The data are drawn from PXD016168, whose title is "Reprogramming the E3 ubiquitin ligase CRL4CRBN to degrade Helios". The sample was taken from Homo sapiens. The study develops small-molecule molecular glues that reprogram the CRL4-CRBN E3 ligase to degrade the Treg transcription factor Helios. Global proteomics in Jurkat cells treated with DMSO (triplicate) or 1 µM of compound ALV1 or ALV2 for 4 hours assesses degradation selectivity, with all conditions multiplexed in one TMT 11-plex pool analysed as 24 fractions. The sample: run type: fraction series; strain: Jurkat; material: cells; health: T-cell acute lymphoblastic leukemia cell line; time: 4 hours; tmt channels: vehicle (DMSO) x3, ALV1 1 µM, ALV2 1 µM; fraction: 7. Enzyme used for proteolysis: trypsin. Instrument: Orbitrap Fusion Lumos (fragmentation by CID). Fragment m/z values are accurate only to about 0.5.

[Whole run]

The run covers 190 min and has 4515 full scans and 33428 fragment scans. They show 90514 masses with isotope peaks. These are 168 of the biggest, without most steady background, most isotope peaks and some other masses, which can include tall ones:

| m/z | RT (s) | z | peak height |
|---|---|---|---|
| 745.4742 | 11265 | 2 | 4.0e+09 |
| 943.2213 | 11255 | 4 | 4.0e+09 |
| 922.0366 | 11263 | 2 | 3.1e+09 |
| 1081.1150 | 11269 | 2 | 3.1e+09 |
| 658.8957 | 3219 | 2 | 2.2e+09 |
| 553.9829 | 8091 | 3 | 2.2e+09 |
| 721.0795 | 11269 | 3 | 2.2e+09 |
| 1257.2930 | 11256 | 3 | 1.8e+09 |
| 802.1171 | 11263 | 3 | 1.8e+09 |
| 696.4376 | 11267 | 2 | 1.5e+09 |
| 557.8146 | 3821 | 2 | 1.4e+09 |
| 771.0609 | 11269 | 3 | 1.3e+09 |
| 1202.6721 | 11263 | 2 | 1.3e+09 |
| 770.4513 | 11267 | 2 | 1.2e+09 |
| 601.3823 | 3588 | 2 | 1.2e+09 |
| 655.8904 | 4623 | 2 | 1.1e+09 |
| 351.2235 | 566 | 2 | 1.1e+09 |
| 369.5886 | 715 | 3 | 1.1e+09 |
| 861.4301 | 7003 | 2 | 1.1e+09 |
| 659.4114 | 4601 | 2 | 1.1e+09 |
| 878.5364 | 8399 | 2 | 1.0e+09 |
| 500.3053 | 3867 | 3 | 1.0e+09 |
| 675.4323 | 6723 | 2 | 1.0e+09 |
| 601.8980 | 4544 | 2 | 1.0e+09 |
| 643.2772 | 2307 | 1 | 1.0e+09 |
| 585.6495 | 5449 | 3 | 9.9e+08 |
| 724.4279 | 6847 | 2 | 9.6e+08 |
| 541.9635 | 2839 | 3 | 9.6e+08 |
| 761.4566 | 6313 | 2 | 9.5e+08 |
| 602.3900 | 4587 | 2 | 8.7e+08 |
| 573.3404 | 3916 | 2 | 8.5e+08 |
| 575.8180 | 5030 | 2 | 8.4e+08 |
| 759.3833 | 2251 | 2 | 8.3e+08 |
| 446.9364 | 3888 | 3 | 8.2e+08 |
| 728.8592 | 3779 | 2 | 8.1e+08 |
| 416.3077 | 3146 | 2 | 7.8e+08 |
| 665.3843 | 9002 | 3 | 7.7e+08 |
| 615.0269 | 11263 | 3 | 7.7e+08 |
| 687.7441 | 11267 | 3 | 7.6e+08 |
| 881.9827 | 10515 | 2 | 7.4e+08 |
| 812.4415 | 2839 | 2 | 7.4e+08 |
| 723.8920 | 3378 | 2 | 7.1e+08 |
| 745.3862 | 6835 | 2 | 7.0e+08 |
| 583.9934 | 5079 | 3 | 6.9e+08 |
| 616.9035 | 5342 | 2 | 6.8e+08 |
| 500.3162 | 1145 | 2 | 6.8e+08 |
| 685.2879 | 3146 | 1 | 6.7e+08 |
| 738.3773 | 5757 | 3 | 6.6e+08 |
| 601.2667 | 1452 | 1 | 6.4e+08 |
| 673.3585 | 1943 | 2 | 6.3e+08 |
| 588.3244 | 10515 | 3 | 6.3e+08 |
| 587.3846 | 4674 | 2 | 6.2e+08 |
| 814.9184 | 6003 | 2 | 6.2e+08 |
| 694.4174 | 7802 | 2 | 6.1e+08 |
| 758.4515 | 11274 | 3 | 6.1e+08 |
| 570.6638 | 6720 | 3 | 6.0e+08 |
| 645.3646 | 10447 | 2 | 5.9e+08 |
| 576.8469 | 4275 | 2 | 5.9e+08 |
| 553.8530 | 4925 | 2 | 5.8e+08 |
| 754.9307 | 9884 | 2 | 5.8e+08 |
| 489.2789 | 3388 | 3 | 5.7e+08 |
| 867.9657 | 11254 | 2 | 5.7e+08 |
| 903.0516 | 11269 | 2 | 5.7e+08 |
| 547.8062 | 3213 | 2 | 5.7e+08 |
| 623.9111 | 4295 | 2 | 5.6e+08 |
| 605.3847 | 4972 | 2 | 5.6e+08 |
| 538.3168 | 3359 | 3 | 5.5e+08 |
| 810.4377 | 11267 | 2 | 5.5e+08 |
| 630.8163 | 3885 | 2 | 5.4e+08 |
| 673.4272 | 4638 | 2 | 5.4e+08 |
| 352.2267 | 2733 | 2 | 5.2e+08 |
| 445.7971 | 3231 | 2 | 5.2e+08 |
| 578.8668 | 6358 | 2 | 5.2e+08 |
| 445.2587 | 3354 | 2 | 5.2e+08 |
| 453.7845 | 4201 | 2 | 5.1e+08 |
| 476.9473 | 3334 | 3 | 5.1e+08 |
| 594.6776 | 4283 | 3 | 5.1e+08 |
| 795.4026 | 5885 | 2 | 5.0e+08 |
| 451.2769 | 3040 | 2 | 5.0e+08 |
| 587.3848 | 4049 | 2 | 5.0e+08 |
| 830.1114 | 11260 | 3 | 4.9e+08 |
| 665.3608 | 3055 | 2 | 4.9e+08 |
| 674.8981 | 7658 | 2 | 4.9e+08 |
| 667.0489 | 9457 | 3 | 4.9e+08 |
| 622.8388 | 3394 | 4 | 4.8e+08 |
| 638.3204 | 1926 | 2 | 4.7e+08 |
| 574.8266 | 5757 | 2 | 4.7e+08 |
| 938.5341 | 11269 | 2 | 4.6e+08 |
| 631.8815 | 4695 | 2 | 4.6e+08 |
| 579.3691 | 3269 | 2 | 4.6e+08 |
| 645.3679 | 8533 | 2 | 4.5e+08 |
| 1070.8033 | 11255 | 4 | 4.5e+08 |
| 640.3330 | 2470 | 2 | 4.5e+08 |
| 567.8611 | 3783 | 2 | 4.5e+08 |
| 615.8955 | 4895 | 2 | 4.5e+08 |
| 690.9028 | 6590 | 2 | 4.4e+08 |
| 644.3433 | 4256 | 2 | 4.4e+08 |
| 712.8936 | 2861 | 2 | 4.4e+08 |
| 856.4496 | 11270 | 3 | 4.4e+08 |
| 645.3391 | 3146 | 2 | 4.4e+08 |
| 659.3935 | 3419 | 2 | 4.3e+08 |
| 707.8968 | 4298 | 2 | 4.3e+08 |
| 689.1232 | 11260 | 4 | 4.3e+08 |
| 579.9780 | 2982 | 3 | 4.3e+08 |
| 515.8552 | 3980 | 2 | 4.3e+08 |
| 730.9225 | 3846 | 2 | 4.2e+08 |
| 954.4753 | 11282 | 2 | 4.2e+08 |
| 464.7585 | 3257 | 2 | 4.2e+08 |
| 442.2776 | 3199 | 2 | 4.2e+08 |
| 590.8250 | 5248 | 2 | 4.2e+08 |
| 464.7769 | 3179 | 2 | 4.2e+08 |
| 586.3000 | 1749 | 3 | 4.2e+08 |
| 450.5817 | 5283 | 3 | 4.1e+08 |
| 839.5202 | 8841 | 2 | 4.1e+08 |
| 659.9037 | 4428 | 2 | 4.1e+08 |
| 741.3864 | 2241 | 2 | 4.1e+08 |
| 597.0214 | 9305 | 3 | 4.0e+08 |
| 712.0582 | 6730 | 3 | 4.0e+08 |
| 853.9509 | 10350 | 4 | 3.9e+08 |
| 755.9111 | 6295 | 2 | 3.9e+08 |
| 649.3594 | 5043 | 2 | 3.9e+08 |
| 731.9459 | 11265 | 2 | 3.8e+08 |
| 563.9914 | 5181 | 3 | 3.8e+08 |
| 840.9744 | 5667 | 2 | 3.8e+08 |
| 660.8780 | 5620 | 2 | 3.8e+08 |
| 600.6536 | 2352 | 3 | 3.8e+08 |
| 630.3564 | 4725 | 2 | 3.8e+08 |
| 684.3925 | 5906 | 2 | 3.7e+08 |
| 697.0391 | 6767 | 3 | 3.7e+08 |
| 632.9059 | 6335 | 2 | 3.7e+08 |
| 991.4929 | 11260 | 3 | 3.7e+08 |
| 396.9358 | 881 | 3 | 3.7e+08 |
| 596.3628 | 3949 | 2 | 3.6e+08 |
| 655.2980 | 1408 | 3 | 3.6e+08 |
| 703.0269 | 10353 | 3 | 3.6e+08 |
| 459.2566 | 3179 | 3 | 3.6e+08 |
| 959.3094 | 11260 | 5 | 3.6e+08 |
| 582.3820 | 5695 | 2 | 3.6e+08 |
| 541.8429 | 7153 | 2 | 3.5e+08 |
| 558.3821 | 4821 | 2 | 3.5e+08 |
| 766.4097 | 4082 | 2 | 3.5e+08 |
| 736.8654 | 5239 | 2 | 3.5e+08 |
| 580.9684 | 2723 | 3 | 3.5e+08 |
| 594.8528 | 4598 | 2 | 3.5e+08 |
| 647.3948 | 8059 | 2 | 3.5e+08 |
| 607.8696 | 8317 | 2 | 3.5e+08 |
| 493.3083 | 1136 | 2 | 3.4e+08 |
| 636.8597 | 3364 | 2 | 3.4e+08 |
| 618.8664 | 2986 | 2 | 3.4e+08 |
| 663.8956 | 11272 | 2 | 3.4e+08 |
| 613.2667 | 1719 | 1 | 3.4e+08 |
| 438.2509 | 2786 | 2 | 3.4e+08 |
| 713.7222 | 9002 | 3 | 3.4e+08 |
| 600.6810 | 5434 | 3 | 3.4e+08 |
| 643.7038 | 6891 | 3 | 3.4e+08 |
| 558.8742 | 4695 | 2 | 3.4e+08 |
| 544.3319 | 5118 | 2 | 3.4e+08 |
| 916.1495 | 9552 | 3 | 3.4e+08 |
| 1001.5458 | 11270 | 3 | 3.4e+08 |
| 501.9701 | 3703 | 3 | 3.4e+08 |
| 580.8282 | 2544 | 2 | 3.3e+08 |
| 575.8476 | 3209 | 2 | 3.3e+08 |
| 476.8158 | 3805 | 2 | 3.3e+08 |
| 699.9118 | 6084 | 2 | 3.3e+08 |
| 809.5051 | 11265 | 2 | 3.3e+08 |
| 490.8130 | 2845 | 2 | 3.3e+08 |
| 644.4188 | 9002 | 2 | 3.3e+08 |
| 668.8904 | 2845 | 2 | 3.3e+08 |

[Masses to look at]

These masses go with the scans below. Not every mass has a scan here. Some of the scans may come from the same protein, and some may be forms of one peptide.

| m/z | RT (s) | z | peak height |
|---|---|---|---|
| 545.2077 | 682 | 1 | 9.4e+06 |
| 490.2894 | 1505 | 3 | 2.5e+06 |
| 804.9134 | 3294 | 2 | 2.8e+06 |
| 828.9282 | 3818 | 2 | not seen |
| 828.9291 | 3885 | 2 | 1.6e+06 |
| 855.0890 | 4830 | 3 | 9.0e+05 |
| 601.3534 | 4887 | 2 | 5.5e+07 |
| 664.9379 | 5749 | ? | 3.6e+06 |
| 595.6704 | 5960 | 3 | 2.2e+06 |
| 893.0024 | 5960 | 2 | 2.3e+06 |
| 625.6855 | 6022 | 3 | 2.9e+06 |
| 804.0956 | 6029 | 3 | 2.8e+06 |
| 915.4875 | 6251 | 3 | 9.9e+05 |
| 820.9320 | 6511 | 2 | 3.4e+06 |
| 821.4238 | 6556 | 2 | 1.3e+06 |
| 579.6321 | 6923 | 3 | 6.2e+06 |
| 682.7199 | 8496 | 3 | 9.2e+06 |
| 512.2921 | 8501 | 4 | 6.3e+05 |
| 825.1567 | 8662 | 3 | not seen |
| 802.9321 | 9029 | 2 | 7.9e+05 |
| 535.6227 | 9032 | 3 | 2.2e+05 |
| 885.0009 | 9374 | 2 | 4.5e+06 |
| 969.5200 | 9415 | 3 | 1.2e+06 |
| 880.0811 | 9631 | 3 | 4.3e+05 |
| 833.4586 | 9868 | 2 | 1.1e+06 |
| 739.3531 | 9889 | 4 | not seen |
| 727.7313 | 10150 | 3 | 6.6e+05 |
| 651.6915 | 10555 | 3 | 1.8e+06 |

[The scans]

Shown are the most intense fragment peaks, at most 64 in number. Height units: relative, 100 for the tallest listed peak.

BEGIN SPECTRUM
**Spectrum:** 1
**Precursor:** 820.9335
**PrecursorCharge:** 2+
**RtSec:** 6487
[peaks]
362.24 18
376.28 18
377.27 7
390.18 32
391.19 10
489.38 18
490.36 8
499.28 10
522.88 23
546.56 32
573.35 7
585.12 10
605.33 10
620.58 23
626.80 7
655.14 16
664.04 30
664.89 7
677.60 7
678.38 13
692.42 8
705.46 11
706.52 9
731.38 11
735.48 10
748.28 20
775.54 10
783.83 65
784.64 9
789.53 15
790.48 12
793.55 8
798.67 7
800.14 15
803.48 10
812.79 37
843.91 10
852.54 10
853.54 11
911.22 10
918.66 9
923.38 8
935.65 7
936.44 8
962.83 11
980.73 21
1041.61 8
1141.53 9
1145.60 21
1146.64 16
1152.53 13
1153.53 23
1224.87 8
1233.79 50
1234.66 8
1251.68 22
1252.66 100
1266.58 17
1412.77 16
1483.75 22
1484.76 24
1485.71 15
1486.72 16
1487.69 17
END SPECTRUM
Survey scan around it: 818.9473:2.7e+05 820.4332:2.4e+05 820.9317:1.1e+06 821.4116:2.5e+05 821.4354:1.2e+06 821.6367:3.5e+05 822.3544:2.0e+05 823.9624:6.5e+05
Best hit: [TMT6plex]-C[Carbamidomethyl]PNGMFSEIK[TMT6plex]
Certainty: 95%
Annotated peaks:
- 812.79: prec-NH3++
- 390.18: b1
- 1251.68: y9
- 362.24: a1
- 489.38: y2
- 376.28: y1
- 789.53: b5
- 1152.53: b8
- 705.46: y4
- 852.54: y5
- 391.19: b1 13C
- 936.44: b6
- 626.80: y9++
- 573.35: a3

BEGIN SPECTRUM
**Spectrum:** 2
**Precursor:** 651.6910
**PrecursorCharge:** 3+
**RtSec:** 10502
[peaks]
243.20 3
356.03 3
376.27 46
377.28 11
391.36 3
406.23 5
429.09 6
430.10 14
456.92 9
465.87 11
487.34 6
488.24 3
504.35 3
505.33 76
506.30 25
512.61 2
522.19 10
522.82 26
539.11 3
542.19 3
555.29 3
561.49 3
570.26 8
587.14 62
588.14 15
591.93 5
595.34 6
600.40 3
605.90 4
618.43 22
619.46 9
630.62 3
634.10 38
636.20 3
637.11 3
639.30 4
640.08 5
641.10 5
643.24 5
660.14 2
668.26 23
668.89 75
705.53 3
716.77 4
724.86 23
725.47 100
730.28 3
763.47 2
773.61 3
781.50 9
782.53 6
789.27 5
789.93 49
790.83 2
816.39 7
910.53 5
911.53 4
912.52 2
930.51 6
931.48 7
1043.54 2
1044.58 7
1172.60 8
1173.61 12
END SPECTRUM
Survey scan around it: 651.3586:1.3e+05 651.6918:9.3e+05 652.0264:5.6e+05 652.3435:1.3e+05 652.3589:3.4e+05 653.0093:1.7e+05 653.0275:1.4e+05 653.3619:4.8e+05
Best hit: [TMT6plex]-ENEQSLLEYLEK[TMT6plex]
Certainty: 99%
Annotated peaks:
- 505.33: y2
- 587.14: b8++
- 376.27: y1
- 506.30: y2 13C
- 668.26: b9++
- 724.86: b10++
- 618.43: y3
- 465.87: b6++
- 377.28: y1 13C
- 522.19: b7++
- 619.46: y3 13C
- 781.50: y4
- 456.92: b6-H2O++
- 1172.60: b8
- 487.34: y2-H2O
- 782.53: y4 13C
- 930.51: b6
- 910.53: y5
- 391.36: y4++
- 730.28: b4
- 600.40: y3-H2O
- 488.24: y2-H2O 13C
- 1043.54: b7
- 763.47: y4-H2O

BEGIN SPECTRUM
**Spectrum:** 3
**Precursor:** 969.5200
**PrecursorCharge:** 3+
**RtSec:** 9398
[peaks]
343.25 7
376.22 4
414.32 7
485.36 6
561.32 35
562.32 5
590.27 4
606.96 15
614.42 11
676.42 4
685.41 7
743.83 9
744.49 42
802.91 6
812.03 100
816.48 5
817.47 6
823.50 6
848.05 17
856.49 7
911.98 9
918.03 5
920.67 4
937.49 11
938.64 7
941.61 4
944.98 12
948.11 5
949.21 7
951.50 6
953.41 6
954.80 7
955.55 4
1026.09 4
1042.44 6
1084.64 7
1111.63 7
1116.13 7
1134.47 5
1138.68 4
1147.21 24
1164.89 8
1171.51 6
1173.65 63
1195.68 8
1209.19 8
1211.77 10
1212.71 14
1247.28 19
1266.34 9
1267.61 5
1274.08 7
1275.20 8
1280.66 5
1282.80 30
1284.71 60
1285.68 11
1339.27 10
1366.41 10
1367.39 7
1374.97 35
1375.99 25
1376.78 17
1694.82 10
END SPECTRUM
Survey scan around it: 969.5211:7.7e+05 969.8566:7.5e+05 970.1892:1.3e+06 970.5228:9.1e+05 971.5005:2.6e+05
Best hit: [TMT6plex]-LAAEAGNVTRPPTDLSFNFDANK[TMT6plex]
Certainty: 99%
Annotated peaks:
- 812.03: b14++
- 1173.65: b20++
- 1284.71: y9
- 561.32: y3
- 1282.80: y22++
- 1147.21: y19++
- 1247.28: y21++
- 848.05: y13++
- 606.96: b10++
- 1212.71: b10
- 1285.68: y9 13C
- 937.49: y6
- 614.42: b4
- 1211.77: y20++
- 1694.82: y13
- 911.98: b16++
- 1266.34: b22++
- 1209.19: b21++
- 1195.68: b10-NH3
- 1111.63: y18++
- 414.32: b2
- 856.49: b7
- 938.64: y6 13C
- 1084.64: y7
- 1116.13: b19++
- 343.25: b1
- 685.41: b5
- 485.36: b3
- 1171.51: y8
- 802.91: b14-H2O++
- 823.50: y5
- 1267.61: y9-NH3
- 562.32: y3 13C
- 1026.09: y16++
- 955.55: b8
- 376.22: y1
- 676.42: y4

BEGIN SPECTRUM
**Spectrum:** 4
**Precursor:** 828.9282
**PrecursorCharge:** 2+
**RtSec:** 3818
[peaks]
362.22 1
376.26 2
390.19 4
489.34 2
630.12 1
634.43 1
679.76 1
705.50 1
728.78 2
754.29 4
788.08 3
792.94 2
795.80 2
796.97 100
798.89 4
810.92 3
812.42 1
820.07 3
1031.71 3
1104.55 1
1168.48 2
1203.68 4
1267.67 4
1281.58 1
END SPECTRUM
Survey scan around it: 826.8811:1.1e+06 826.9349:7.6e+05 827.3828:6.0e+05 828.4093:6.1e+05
Compared with scan 1, this peptide measures about 15.99 Da heavier. Recurring here: scan 1's b1, y1, y2 and y4. Moved by the same mass: scan 1's b8 to 1168.48, y9 to 1267.67.
Best hit: [TMT6plex]-C[Carbamidomethyl]PNGM[Oxidation]FSEIK[TMT6plex]
Certainty: 90%
Annotated peaks:
- 1267.67: y9
- 390.19: b1
- 820.07: prec-H2O++
- 376.26: y1
- 489.34: y2
- 1168.48: b8
- 1281.58: b9
- 705.50: y4
- 362.22: a1

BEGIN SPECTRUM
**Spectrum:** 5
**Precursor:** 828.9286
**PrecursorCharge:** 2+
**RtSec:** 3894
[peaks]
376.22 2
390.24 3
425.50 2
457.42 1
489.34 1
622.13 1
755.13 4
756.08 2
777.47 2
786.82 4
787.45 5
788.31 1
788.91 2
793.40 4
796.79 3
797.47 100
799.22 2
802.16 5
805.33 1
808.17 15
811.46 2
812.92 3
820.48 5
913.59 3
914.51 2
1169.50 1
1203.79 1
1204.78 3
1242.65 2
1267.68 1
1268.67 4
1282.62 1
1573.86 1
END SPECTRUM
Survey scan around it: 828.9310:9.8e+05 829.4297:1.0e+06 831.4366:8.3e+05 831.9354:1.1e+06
Same precursor as scan 4. Shared peaks include scan 4's b1, y1 and y2.
Best hit: [TMT6plex]-C[Carbamidomethyl]PNGM[Oxidation]FSEIK[TMT6plex]
Certainty: 90%
Annotated peaks:
- 787.45: b5-H2O
- 390.24: b1
- 777.47: a5
- 376.22: y1
- 489.34: y2
- 805.33: b5

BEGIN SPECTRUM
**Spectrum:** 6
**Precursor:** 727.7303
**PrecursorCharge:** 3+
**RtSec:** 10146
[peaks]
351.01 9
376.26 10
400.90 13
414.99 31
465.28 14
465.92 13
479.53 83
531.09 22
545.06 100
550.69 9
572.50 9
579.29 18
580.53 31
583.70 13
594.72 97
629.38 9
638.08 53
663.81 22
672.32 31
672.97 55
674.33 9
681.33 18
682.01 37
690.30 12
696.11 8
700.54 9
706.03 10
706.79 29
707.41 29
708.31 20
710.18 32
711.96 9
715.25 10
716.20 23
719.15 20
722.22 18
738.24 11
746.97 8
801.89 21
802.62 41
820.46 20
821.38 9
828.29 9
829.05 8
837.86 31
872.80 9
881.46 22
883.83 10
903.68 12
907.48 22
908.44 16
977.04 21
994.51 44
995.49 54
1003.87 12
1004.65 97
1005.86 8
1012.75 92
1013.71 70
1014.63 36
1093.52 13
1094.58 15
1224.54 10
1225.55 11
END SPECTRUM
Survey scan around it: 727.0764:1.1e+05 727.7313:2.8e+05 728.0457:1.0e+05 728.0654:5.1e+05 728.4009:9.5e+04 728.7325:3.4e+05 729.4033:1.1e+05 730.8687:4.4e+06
Best hit: [TMT6plex]-K[TMT6plex]LQEMVSSIQASMDR
Certainty: 99%
Annotated peaks:
- 545.06: b5++
- 594.72: b6++
- 479.53: b4++
- 638.08: b7++
- 994.51: y9
- 837.86: b11++
- 414.99: b3++
- 707.41: y6
- 907.48: y8
- 881.46: b12++
- 801.89: b10++
- 820.46: y7
- 579.29: y5
- 681.33: b8++
- 908.44: y8 13C
- 1093.52: y10
- 690.30: y6-NH3
- 738.24: b9++
- 1224.54: y11
- 351.01: b2++
- 821.38: y7 13C
- 700.54: b2

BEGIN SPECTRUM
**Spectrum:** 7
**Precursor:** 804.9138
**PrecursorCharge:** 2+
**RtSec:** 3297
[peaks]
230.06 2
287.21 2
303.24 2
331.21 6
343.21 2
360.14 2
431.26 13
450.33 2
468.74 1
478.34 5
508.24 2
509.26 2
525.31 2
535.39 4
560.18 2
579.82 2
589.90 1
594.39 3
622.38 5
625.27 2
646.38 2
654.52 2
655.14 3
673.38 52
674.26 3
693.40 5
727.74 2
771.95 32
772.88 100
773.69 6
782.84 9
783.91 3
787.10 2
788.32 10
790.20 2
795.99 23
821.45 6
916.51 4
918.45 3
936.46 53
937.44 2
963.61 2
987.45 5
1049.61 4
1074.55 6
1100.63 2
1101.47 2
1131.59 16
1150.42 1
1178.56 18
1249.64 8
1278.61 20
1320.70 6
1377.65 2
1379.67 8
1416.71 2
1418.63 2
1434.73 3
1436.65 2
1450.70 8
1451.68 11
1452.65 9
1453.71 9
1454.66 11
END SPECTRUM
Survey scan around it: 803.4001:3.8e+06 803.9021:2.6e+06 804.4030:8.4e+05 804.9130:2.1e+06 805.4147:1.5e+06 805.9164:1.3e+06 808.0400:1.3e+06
Best hit: [TMT6plex]-TFGSAQDLEAAGGR
Certainty: 99%
Annotated peaks:
- 936.46: b7
- 673.38: y7
- 795.99: prec-H2O++
- 1278.61: y13
- 1178.56: b9
- 1131.59: y12
- 431.26: y5
- 788.32: y8
- 1249.64: b10
- 331.21: b1
- 1320.70: b11
- 1074.55: y11
- 821.45: b6
- 478.34: b2
- 987.45: y10
- 693.40: b5
- 622.38: b4
- 916.51: y9
- 535.39: b3
- 1049.61: b8
- 1434.73: b13
- 594.39: a4
- 918.45: b7-H2O
- 674.26: y7 13C
- 937.44: b7 13C
- 450.33: a2
- 560.18: y6
- 1377.65: b12
- 1416.71: b13-H2O
- 303.24: a1

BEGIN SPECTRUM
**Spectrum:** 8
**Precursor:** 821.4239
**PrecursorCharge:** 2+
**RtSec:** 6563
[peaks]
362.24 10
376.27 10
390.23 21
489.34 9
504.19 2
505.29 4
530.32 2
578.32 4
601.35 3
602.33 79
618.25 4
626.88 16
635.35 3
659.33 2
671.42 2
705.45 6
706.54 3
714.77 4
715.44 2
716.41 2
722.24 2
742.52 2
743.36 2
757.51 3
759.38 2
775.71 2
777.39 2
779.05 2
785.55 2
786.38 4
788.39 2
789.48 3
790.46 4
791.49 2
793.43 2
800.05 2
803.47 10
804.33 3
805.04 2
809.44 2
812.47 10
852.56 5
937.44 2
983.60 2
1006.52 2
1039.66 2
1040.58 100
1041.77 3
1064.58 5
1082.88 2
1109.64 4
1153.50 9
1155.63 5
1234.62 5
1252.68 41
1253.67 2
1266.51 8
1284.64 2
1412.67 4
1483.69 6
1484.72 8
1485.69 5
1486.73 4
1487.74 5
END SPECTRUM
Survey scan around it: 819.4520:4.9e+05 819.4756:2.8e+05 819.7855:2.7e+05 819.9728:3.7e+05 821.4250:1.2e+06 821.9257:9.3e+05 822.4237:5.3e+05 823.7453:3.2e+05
Relative to scan 1, the neutral mass is about 0.98 Da heavier. Shared peaks include scan 1's b1, y1, y2, y4, y5 and y9++.
Best hit: [TMT6plex]-C[Carbamidomethyl]PN[Deamidated]GMFSEIK[TMT6plex]
Certainty: 99%
Annotated peaks:
- 1040.58: y7
- 602.33: b3
- 1252.68: y9
- 390.23: b1
- 626.88: y9++
- 812.47: prec-H2O++
- 362.24: a1
- 376.27: y1
- 489.34: y2
- 1153.50: b8
- 1266.51: b9
- 705.45: y4
- 1155.63: y8
- 1234.62: y9-H2O
- 852.56: y5
- 578.32: y8++
- 790.46: b5
- 1041.77: y7 13C
- 601.35: y3-NH3
- 706.54: y4 13C
- 937.44: b6
- 1253.67: y9 13C
- 1006.52: b7-H2O
- 659.33: b4
- 791.49: b5 13C

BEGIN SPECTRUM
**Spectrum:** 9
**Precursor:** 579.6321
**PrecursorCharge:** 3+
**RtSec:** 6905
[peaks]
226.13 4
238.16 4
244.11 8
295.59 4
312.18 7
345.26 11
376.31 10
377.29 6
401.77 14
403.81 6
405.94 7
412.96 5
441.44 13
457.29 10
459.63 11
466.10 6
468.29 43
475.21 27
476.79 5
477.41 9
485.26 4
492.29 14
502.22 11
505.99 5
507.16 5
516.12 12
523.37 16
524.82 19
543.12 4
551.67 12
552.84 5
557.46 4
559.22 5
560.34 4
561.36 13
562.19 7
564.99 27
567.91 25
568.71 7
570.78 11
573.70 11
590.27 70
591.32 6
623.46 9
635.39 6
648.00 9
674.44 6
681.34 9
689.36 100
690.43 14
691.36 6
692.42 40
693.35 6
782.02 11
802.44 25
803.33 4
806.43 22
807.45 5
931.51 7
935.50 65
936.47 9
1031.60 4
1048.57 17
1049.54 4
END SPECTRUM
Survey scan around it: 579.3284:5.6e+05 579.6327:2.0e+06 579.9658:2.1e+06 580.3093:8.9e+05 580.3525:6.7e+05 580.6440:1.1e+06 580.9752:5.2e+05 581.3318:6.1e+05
Best hit: [TMT6plex]-GDM[Oxidation]VSAEIASREAR
Certainty: 99%
Annotated peaks:
- 689.36: y6
- 935.50: b7
- 468.29: b7++
- 802.44: y7
- 806.43: b6
- 524.82: b8++
- 1048.57: b8
- 690.43: y6 13C
- 401.77: y7++
- 782.02: b13++
- 502.22: y9++
- 345.26: y6++
- 573.70: prec-H2O+++
- 457.29: y8-H2O++
- 936.47: b7 13C
- 931.51: y8
- 807.45: b6 13C
- 803.33: y7 13C
- 1049.54: b8 13C

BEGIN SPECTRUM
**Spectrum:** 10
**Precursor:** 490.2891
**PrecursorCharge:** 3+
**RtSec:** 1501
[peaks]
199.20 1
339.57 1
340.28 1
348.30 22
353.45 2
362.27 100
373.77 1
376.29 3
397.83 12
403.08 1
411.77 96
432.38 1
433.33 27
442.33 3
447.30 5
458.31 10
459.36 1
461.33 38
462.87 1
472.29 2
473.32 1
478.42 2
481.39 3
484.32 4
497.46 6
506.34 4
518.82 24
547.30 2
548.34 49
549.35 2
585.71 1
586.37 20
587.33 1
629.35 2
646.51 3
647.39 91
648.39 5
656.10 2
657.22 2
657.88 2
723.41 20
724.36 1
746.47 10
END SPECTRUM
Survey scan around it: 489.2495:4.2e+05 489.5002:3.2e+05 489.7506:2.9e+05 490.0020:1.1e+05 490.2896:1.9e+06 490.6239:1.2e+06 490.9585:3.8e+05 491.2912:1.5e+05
Best hit: [TMT6plex]-VEQHVVDGK[TMT6plex]
Certainty: 99%
Annotated peaks:
- 362.27: b4++
- 411.77: b5++
- 647.39: y4
- 548.34: y3
- 461.33: b6++
- 433.33: y2
- 518.82: b7++
- 723.41: b4
- 586.37: b3
- 458.31: b2
- 746.47: y5
- 497.46: y7-H2O++
- 648.39: y4 13C
- 484.32: prec-H2O+++
- 506.34: y7++
- 442.33: y6++
- 376.29: y1
- 547.30: b8++
- 353.45: b4-H2O++
- 549.35: y3 13C
- 724.36: b4 13C
- 459.36: b2 13C
- 587.33: b3 13C

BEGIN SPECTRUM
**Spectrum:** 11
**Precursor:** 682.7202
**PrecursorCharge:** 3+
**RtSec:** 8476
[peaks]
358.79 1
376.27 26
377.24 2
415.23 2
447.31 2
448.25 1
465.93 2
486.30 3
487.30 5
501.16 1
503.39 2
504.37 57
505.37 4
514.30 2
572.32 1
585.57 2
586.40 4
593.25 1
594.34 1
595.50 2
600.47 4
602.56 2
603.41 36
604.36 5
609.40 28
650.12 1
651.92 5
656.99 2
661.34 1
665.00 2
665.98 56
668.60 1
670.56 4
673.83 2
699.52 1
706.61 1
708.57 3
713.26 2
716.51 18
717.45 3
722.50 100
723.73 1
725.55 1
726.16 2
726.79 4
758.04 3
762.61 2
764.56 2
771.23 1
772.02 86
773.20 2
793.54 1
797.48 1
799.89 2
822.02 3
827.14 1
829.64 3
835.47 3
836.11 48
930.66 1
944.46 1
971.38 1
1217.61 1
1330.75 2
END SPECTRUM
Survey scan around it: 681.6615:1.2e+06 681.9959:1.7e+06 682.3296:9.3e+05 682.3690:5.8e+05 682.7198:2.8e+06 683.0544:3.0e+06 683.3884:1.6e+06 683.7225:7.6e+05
Best hit: [TMT6plex]-HFPGEFGSEILVQK[TMT6plex]
Certainty: 99%
Annotated peaks:
- 722.50: b11++
- 772.02: b12++
- 504.37: y2
- 665.98: b10++
- 836.11: b13++
- 603.41: y3
- 609.40: b9++
- 376.27: y1
- 716.51: y4
- 604.36: y3 13C
- 487.30: y2-NH3
- 505.37: y2 13C
- 586.40: y3-NH3
- 600.47: b9-H2O++
- 829.64: y5
- 717.45: y4 13C
- 758.04: y12-H2O++
- 514.30: b2
- 656.99: b10-H2O++
- 1330.75: b10
- 377.24: y1 13C
- 1217.61: b9

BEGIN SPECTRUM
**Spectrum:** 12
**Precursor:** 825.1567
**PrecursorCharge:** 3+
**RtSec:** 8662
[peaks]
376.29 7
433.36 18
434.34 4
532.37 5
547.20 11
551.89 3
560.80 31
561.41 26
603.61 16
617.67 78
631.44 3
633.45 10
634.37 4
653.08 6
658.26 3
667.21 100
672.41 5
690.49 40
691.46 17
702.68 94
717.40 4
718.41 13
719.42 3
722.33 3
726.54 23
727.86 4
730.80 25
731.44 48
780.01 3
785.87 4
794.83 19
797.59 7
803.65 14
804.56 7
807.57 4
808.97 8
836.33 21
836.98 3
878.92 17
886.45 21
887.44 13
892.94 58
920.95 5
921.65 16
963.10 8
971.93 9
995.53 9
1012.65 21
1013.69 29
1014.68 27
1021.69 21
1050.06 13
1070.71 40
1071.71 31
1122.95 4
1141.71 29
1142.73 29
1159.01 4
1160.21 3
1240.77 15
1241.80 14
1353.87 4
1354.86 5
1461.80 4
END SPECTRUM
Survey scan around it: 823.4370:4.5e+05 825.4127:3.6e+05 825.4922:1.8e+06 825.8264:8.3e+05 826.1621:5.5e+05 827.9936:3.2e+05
Best hit: [TMT6plex]-SAAATSPAPHLVAGPLLGTVGK[TMT6plex]
Certainty: 99%
Annotated peaks:
- 667.21: b12++
- 702.68: b13++
- 617.67: b11++
- 892.94: b17++
- 1070.71: y9
- 690.49: y5
- 1071.71: y9 13C
- 560.80: b10++
- 1141.71: y10
- 1013.69: y8
- 730.80: b14++
- 836.33: b16++
- 886.45: b8
- 794.83: y14++
- 433.36: y2
- 878.92: y16++
- 691.46: y5 13C
- 1240.77: y11
- 1241.80: y11 13C
- 803.65: y6
- 1050.06: b21++
- 718.41: b6
- 887.44: b8 13C
- 633.45: y4
- 804.56: y6 13C
- 376.29: y1
- 532.37: y3
- 920.95: b18++
- 634.37: y4 13C
- 1353.87: y12
- 434.34: y2 13C
- 719.42: b6 13C
- 631.44: b5

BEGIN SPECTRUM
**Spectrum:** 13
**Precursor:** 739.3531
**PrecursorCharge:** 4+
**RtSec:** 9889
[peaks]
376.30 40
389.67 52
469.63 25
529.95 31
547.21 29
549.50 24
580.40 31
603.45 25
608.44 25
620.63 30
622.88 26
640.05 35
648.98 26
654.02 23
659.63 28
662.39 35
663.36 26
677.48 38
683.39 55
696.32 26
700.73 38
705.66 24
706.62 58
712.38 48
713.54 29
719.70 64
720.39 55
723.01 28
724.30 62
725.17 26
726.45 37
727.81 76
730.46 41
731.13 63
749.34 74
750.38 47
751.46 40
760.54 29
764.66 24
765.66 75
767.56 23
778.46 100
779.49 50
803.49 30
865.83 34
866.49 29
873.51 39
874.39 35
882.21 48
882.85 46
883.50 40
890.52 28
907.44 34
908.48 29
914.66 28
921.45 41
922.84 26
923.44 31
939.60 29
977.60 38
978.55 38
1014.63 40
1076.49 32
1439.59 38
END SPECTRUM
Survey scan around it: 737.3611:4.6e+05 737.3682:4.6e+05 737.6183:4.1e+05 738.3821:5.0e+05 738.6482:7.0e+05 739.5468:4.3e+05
Best hit: [TMT6plex]-TVNC[Carbamidomethyl]VSWNPQIPSMMASASDDGTVR at M+2
Certainty: 85%
Other possibilities: something unlisted - 15%
Annotated peaks:
- 749.34: y7
- 882.21: y17++
- 1014.63: b16-H2O++
- 978.55: y10
- 662.39: y6
- 907.44: y9
- 1076.49: b7
- 803.49: b5
- 620.63: y12++
- 547.21: y5
- 760.54: y15-H2O++
- 890.52: b6
- 922.84: b14++

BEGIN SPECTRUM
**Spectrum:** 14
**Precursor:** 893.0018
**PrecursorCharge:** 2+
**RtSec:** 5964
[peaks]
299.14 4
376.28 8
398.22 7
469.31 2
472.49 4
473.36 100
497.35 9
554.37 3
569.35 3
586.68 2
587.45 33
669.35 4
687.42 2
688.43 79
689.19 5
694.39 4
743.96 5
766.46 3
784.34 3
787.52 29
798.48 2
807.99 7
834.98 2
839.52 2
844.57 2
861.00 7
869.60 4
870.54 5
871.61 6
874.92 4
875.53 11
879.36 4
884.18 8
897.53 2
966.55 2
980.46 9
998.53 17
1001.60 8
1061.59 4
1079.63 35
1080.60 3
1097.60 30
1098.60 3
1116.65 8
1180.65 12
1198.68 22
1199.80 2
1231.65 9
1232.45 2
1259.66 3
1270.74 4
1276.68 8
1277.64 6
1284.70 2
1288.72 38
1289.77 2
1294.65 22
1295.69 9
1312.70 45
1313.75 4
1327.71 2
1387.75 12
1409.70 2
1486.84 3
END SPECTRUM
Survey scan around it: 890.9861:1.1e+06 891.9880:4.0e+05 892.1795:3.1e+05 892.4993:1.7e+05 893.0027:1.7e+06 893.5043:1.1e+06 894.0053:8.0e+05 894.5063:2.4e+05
Best hit: [TMT6plex]-WIDPEQLSNPK[TMT6plex]
Certainty: 95%
Annotated peaks:
- 473.36: y2
- 1312.70: b9
- 587.45: y3
- 787.52: y5
- 1294.65: b9-H2O
- 1198.68: b8
- 998.53: b6
- 1180.65: b8-H2O
- 980.46: b6-H2O
- 376.28: y1
- 884.18: prec-H2O++
- 870.54: b5
- 1313.75: b9 13C
- 569.35: y3-H2O
- 1199.80: b8 13C
- 1409.70: b10
- 897.53: y6-H2O
- 1284.70: a9

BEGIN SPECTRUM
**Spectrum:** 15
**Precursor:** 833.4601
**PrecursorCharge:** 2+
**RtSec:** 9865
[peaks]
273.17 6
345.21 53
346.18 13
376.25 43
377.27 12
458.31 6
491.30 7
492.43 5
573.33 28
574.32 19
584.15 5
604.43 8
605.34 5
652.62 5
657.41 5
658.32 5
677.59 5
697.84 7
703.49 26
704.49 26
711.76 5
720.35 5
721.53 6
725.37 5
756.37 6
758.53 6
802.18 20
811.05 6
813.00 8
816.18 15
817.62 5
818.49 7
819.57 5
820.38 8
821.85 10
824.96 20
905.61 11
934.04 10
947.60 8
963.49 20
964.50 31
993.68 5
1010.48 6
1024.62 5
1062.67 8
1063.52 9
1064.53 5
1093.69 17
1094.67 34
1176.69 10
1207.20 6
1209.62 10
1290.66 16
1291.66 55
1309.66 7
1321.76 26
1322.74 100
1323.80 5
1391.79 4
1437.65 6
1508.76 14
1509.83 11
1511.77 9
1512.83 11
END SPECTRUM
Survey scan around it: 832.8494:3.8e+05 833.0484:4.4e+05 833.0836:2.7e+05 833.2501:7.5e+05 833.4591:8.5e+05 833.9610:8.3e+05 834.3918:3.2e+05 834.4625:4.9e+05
Best hit: [TMT6plex]-N[Deamidated]LDFQDVLDK[TMT6plex]
Certainty: 99%
Annotated peaks:
- 345.21: b1
- 376.25: y1
- 573.33: b3
- 1321.76: y9
- 703.49: y4
- 963.49: b6
- 1093.69: y7
- 1290.66: b9
- 377.27: y1 13C
- 820.38: a5
- 604.43: y3
- 1062.67: b7
- 818.49: y5
- 491.30: y2
- 458.31: b2
- 720.35: b4

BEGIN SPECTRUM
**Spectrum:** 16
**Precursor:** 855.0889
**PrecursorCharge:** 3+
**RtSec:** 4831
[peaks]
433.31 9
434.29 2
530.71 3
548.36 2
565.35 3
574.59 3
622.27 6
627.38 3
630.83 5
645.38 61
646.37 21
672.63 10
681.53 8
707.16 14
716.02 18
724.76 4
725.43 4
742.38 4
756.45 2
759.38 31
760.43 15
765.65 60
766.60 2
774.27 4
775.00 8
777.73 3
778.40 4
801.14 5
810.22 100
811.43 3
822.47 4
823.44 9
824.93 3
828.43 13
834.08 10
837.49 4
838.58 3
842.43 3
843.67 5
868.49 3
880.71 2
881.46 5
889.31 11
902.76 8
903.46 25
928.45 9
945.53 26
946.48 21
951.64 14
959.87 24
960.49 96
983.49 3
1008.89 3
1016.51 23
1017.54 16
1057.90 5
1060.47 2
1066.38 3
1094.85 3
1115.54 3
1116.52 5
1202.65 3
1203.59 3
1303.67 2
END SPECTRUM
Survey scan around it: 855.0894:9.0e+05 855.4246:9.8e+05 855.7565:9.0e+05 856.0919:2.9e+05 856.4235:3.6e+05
Best hit: [TMT6plex]-M[Oxidation]SQSHEDSLTSVAWNPDGK[TMT6plex]
Certainty: 99%
Annotated peaks:
- 810.22: y13++ or b13++
- 645.38: y4
- 765.65: b12-H2O++
- 759.38: y5
- 945.53: y6
- 959.87: b15++
- 1016.51: y7
- 646.37: y4 13C
- 716.02: b11-H2O++
- 1017.54: y7 13C
- 760.43: y5 13C
- 433.31: y2
- 928.45: b6-NH3 or y6-NH3
- 681.53: b10++
- 902.76: b14++
- 630.83: b9++
- 742.38: y5-NH3
- 774.27: b12++
- 530.71: b7++
- 1115.54: y8
- 1202.65: y9
- 1203.59: y9 13C
- 627.38: y4-H2O
- 1303.67: y10
- 434.29: y2 13C
- 1060.47: b7
- 548.36: y3

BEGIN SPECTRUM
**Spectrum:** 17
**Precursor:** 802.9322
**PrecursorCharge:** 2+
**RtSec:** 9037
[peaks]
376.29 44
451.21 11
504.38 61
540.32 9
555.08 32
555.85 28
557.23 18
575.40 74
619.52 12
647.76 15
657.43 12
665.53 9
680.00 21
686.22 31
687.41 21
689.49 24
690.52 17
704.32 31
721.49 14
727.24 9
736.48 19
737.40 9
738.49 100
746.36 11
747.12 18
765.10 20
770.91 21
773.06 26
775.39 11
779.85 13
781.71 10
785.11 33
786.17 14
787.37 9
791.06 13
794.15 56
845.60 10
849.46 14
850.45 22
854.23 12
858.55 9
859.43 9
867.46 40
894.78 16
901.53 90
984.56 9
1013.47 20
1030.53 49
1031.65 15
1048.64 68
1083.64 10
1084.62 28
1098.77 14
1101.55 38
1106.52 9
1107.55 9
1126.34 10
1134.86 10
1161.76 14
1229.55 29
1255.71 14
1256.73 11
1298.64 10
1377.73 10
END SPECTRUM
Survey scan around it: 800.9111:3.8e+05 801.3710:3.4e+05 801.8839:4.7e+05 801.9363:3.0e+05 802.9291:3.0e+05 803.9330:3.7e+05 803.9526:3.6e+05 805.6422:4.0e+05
Best hit: NISELFYYAQK[TMT6plex]
Certainty: 99%
Annotated peaks:
- 738.49: y4
- 901.53: y5
- 575.40: y3
- 1048.64: y6
- 504.38: y2
- 794.15: prec-H2O++
- 1030.53: b8
- 376.29: y1
- 867.46: b7
- 1101.55: b9
- 704.32: b6
- 1229.55: b10
- 1084.62: b9-NH3
- 689.49: y9++
- 850.45: b7-NH3
- 1013.47: b8-NH3
- 557.23: b5
- 1031.65: b8 13C
- 1161.76: y7
- 849.46: b7-H2O
- 1377.73: y9
- 1083.64: b9-H2O
- 540.32: b5-NH3

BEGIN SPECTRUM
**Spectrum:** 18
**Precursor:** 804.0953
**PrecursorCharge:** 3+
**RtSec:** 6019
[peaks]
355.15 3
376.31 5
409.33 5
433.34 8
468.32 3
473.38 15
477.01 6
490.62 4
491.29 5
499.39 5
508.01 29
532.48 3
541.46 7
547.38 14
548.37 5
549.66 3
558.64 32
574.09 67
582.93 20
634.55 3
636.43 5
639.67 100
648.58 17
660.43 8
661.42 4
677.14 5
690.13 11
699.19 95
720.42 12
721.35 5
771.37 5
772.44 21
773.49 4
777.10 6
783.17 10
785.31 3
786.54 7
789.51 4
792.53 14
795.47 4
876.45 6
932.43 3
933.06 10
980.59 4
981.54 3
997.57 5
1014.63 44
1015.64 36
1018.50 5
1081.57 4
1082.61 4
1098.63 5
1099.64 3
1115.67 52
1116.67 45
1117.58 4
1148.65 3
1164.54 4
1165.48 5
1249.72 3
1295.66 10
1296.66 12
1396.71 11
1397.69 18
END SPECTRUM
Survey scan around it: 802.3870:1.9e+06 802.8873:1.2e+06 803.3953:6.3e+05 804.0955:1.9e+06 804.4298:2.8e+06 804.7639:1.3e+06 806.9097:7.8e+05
Best hit: [TMT6plex]-M[Oxidation]AGTNPYTTITPQEINGK[TMT6plex]
Certainty: 99%
Annotated peaks:
- 639.67: b10-H2O++
- 699.19: b11++
- 1115.67: y8
- 1116.67: y8 13C
- 1014.63: y7
- 1015.64: y7 13C
- 558.64: y8++
- 508.01: y7++
- 772.44: y5-NH3
- 582.93: b9-H2O++
- 648.58: b10++
- 547.38: y3
- 720.42: b5
- 690.13: b11-H2O++
- 1396.71: b11
- 1295.66: b10
- 660.43: y4
- 433.34: y2
- 721.35: b5 13C
- 1098.63: y8-NH3
- 548.37: y3 13C
- 997.57: y7-NH3
- 376.31: y1
- 1081.57: b8
- 661.42: y4 13C
- 789.51: y5
- 773.49: y5-NH3 13C
- 1099.64: y8-NH3 13C

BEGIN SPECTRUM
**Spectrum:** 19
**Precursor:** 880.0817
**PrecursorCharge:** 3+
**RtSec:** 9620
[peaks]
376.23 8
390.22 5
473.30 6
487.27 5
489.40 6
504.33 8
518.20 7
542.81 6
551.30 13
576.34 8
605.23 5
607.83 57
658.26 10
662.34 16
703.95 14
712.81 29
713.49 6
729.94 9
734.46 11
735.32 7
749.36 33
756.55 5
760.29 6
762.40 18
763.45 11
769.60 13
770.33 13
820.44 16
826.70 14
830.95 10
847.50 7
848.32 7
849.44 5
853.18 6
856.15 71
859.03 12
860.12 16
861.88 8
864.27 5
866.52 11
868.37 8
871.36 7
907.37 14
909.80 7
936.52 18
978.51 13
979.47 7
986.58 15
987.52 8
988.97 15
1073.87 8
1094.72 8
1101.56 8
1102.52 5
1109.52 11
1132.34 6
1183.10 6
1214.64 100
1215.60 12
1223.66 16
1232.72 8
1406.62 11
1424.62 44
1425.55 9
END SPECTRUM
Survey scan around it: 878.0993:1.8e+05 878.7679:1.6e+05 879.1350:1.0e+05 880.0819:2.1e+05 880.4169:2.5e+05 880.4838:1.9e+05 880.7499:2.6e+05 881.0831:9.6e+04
Best hit: [TMT6plex]-C[Carbamidomethyl]VSWNPQIPSMMASASDDGTVR
Certainty: 99%
Annotated peaks:
- 1214.64: b8
- 607.83: b8++
- 1424.62: y14
- 749.36: y7
- 712.81: y14++
- 936.52: b15-H2O++
- 762.40: b4
- 662.34: y6
- 1223.66: b21-H2O++
- 820.44: y8
- 988.97: b16++
- 703.95: y14-H2O++
- 907.37: y9
- 551.30: b7++
- 769.60: y15++
- 978.51: y10
- 1215.60: b8 13C
- 866.52: b13++
- 1109.52: y11
- 1406.62: y14-H2O
- 763.45: b4 13C
- 830.95: b12++
- 1425.55: y14 13C
- 1101.56: b7
- 1232.72: b21++
- 576.34: b3
- 979.47: y10 13C
- 1183.10: b20++
- 489.40: b2
- 487.27: b6++
- 756.55: b11-H2O++
- 1102.52: b7 13C
- 390.22: b1

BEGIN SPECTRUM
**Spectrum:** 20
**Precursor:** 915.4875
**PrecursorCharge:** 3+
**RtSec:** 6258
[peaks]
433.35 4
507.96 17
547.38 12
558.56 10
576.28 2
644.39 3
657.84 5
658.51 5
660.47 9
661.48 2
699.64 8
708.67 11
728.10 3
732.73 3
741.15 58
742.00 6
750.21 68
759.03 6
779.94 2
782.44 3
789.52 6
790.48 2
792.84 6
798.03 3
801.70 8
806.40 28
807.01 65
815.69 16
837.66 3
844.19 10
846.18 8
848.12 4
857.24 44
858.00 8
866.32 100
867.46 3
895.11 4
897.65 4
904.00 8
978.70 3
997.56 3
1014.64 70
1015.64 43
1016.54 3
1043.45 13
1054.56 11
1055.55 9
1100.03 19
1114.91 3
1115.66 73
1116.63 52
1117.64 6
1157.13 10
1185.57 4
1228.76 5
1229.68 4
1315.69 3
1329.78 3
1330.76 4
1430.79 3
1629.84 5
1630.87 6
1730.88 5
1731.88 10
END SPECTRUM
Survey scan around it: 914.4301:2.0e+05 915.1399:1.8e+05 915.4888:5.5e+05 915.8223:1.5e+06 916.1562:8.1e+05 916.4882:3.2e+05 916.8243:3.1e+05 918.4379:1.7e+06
Compared with scan 18, this peptide measures about 334.18 Da heavier. Recurring here: that scan's y2, y3, y4, y5, y7, y7++, y8 and y8++. Shifted by that mass, divided by the ion's charge: scan 18's b5 to 1054.56 (b8 here), b10 to 1629.84 (b13 here), b10++ to 815.69 (b13++ here), b11 to 1730.88 (b14 here), b11++ to 866.32 (b14++ here).
Best hit: [TMT6plex]-HVNMAGTNPYTTITPQEINGK[TMT6plex]
Certainty: 99%
Annotated peaks:
- 866.32: b14++
- 1115.66: y8
- 1014.64: y7
- 1116.63: y8 13C
- 857.24: b14-H2O++
- 1015.64: y7 13C
- 806.40: b13-H2O++
- 1100.03: b18++
- 507.96: y7++
- 815.69: b13++
- 1043.45: b17++
- 547.38: y3
- 1054.56: b8
- 708.67: b11++
- 558.56: y8++
- 660.47: y4
- 1055.55: b8 13C
- 699.64: b11-H2O++
- 846.18: y13++
- 759.03: b12++
- 789.52: y5
- 1730.88: b14
- 657.84: b10++
- 1228.76: y9
- 1629.84: b13
- 433.35: y2
- 1229.68: y9 13C
- 782.44: b5
- 978.70: b16++
- 997.56: y7-NH3
- 1430.79: y11
- 1329.78: y10
- 661.48: y4 13C
- 790.48: y5 13C
- 576.28: b9++

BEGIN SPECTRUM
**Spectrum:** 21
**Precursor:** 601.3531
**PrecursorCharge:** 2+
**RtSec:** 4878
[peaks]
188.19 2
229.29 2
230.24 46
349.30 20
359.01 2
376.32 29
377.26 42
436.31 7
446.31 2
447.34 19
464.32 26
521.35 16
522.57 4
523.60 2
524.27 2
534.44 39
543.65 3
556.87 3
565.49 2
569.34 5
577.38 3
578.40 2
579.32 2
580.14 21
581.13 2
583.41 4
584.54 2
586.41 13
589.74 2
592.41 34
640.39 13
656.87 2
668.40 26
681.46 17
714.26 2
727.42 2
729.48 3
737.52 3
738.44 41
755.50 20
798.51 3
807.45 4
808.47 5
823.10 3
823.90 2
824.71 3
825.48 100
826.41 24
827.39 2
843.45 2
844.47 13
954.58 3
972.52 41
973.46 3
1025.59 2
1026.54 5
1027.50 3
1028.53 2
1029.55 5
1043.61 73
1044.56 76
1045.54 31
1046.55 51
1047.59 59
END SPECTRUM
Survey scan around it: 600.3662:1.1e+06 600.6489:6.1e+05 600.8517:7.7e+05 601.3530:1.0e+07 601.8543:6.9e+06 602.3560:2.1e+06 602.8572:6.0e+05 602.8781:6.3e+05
Best hit: [TMT6plex]-FSGFSAK[TMT6plex]
Certainty: 99%
Annotated peaks:
- 825.48: y6
- 377.26: b1
- 738.44: y5
- 534.44: y3
- 592.41: prec-H2O++
- 376.32: y1
- 668.40: b4
- 464.32: b2
- 349.30: a1
- 755.50: b5
- 447.34: y2
- 681.46: y4
- 521.35: b3
- 640.39: a4
- 436.31: a2
- 807.45: y6-H2O
- 798.51: a6
- 737.52: b5-H2O
- 727.42: a5
- 446.31: b2-H2O

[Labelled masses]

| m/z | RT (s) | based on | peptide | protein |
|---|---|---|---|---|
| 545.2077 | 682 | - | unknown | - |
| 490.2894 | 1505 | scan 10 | [TMT6plex]-VEQHVVDGK[TMT6plex] | RTCB |
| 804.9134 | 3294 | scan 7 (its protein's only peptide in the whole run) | [TMT6plex]-TFGSAQDLEAAGGR | ZNF324 (rests on one peptide) |
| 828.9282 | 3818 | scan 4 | [TMT6plex]-C[Carbamidomethyl]PNGM[Oxidation]FSEIK[TMT6plex] | LIG3 |
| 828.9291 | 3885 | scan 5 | [TMT6plex]-C[Carbamidomethyl]PNGM[Oxidation]FSEIK[TMT6plex] | LIG3 |
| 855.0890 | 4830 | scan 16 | [TMT6plex]-M[Oxidation]SQSHEDSLTSVAWNPDGK[TMT6plex] | WDR26 |
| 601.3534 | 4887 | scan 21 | [TMT6plex]-FSGFSAK[TMT6plex] | LIG3 |
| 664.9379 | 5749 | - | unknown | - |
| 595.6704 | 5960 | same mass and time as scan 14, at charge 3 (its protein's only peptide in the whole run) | [TMT6plex]-WIDPEQLSNPK[TMT6plex] | ZIC2 (rests on one peptide) |
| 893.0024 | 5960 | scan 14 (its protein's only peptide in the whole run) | [TMT6plex]-WIDPEQLSNPK[TMT6plex] | ZIC2 (rests on one peptide) |
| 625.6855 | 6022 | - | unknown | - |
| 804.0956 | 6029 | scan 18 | [TMT6plex]-M[Oxidation]AGTNPYTTITPQEINGK[TMT6plex] | ACTN1 |
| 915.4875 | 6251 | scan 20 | [TMT6plex]-HVNMAGTNPYTTITPQEINGK[TMT6plex] | ACTN1 |
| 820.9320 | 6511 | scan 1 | [TMT6plex]-C[Carbamidomethyl]PNGMFSEIK[TMT6plex] | LIG3 |
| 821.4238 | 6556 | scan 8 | [TMT6plex]-C[Carbamidomethyl]PN[Deamidated]GMFSEIK[TMT6plex] | LIG3 |
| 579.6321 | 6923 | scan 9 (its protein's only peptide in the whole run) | [TMT6plex]-GDM[Oxidation]VSAEIASREAR | PRRT1 (rests on one peptide) |
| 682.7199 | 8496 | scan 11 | [TMT6plex]-HFPGEFGSEILVQK[TMT6plex] | VCPIP1 |
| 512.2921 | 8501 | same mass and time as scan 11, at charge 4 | [TMT6plex]-HFPGEFGSEILVQK[TMT6plex] | VCPIP1 |
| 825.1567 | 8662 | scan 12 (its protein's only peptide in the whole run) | [TMT6plex]-SAAATSPAPHLVAGPLLGTVGK[TMT6plex] | CIC (rests on one peptide) |
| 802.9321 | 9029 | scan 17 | NISELFYYAQK[TMT6plex] | RHOT2 (or a close relative) |
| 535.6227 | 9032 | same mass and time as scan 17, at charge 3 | NISELFYYAQK[TMT6plex] | RHOT2 (or a close relative) |
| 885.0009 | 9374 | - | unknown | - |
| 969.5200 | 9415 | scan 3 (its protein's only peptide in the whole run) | [TMT6plex]-LAAEAGNVTRPPTDLSFNFDANK[TMT6plex] | DTNB (rests on one peptide) |
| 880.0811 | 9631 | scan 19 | [TMT6plex]-C[Carbamidomethyl]VSWNPQIPSMMASASDDGTVR | WDR26 |
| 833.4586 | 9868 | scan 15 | [TMT6plex]-N[Deamidated]LDFQDVLDK[TMT6plex] | RTCB |
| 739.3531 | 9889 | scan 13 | [TMT6plex]-TVNC[Carbamidomethyl]VSWNPQIPSMMASASDDGTVR at M+2 | WDR26 |
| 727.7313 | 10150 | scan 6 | [TMT6plex]-K[TMT6plex]LQEMVSSIQASMDR | VCPIP1 |
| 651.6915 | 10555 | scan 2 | [TMT6plex]-ENEQSLLEYLEK[TMT6plex] | MSH6 |

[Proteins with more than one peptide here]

- Scans 1, 4, 5, 8 and 21: 2 peptides of DNA ligase 3 (LIG3, P49916). These scans cover residues 226-232 and 499-508 of its 1009 residues.
- Scans 6 and 11: 2 peptides of Deubiquitinating protein VCPIP1 (VCPIP1, Q96JH7). These scans cover residues 633-646 and 1108-1122 of its 1222 residues.
- Scans 10 and 15: 2 peptides of RNA-splicing ligase RtcB homolog (RTCB, Q9Y3I0). These scans cover residues 358-366 and 442-451 of its 505 residues.
- Scans 13, 16 and 19: 3 peptides of WD repeat-containing protein 26 (WDR26, Q9H7D7). These scans cover residues 441-459 and 615-639 of its 661 residues.
- Scans 18 and 20: 2 peptides of Alpha-actinin-1 (ACTN1, P12814). These scans cover residues 583-603 of its 892 residues.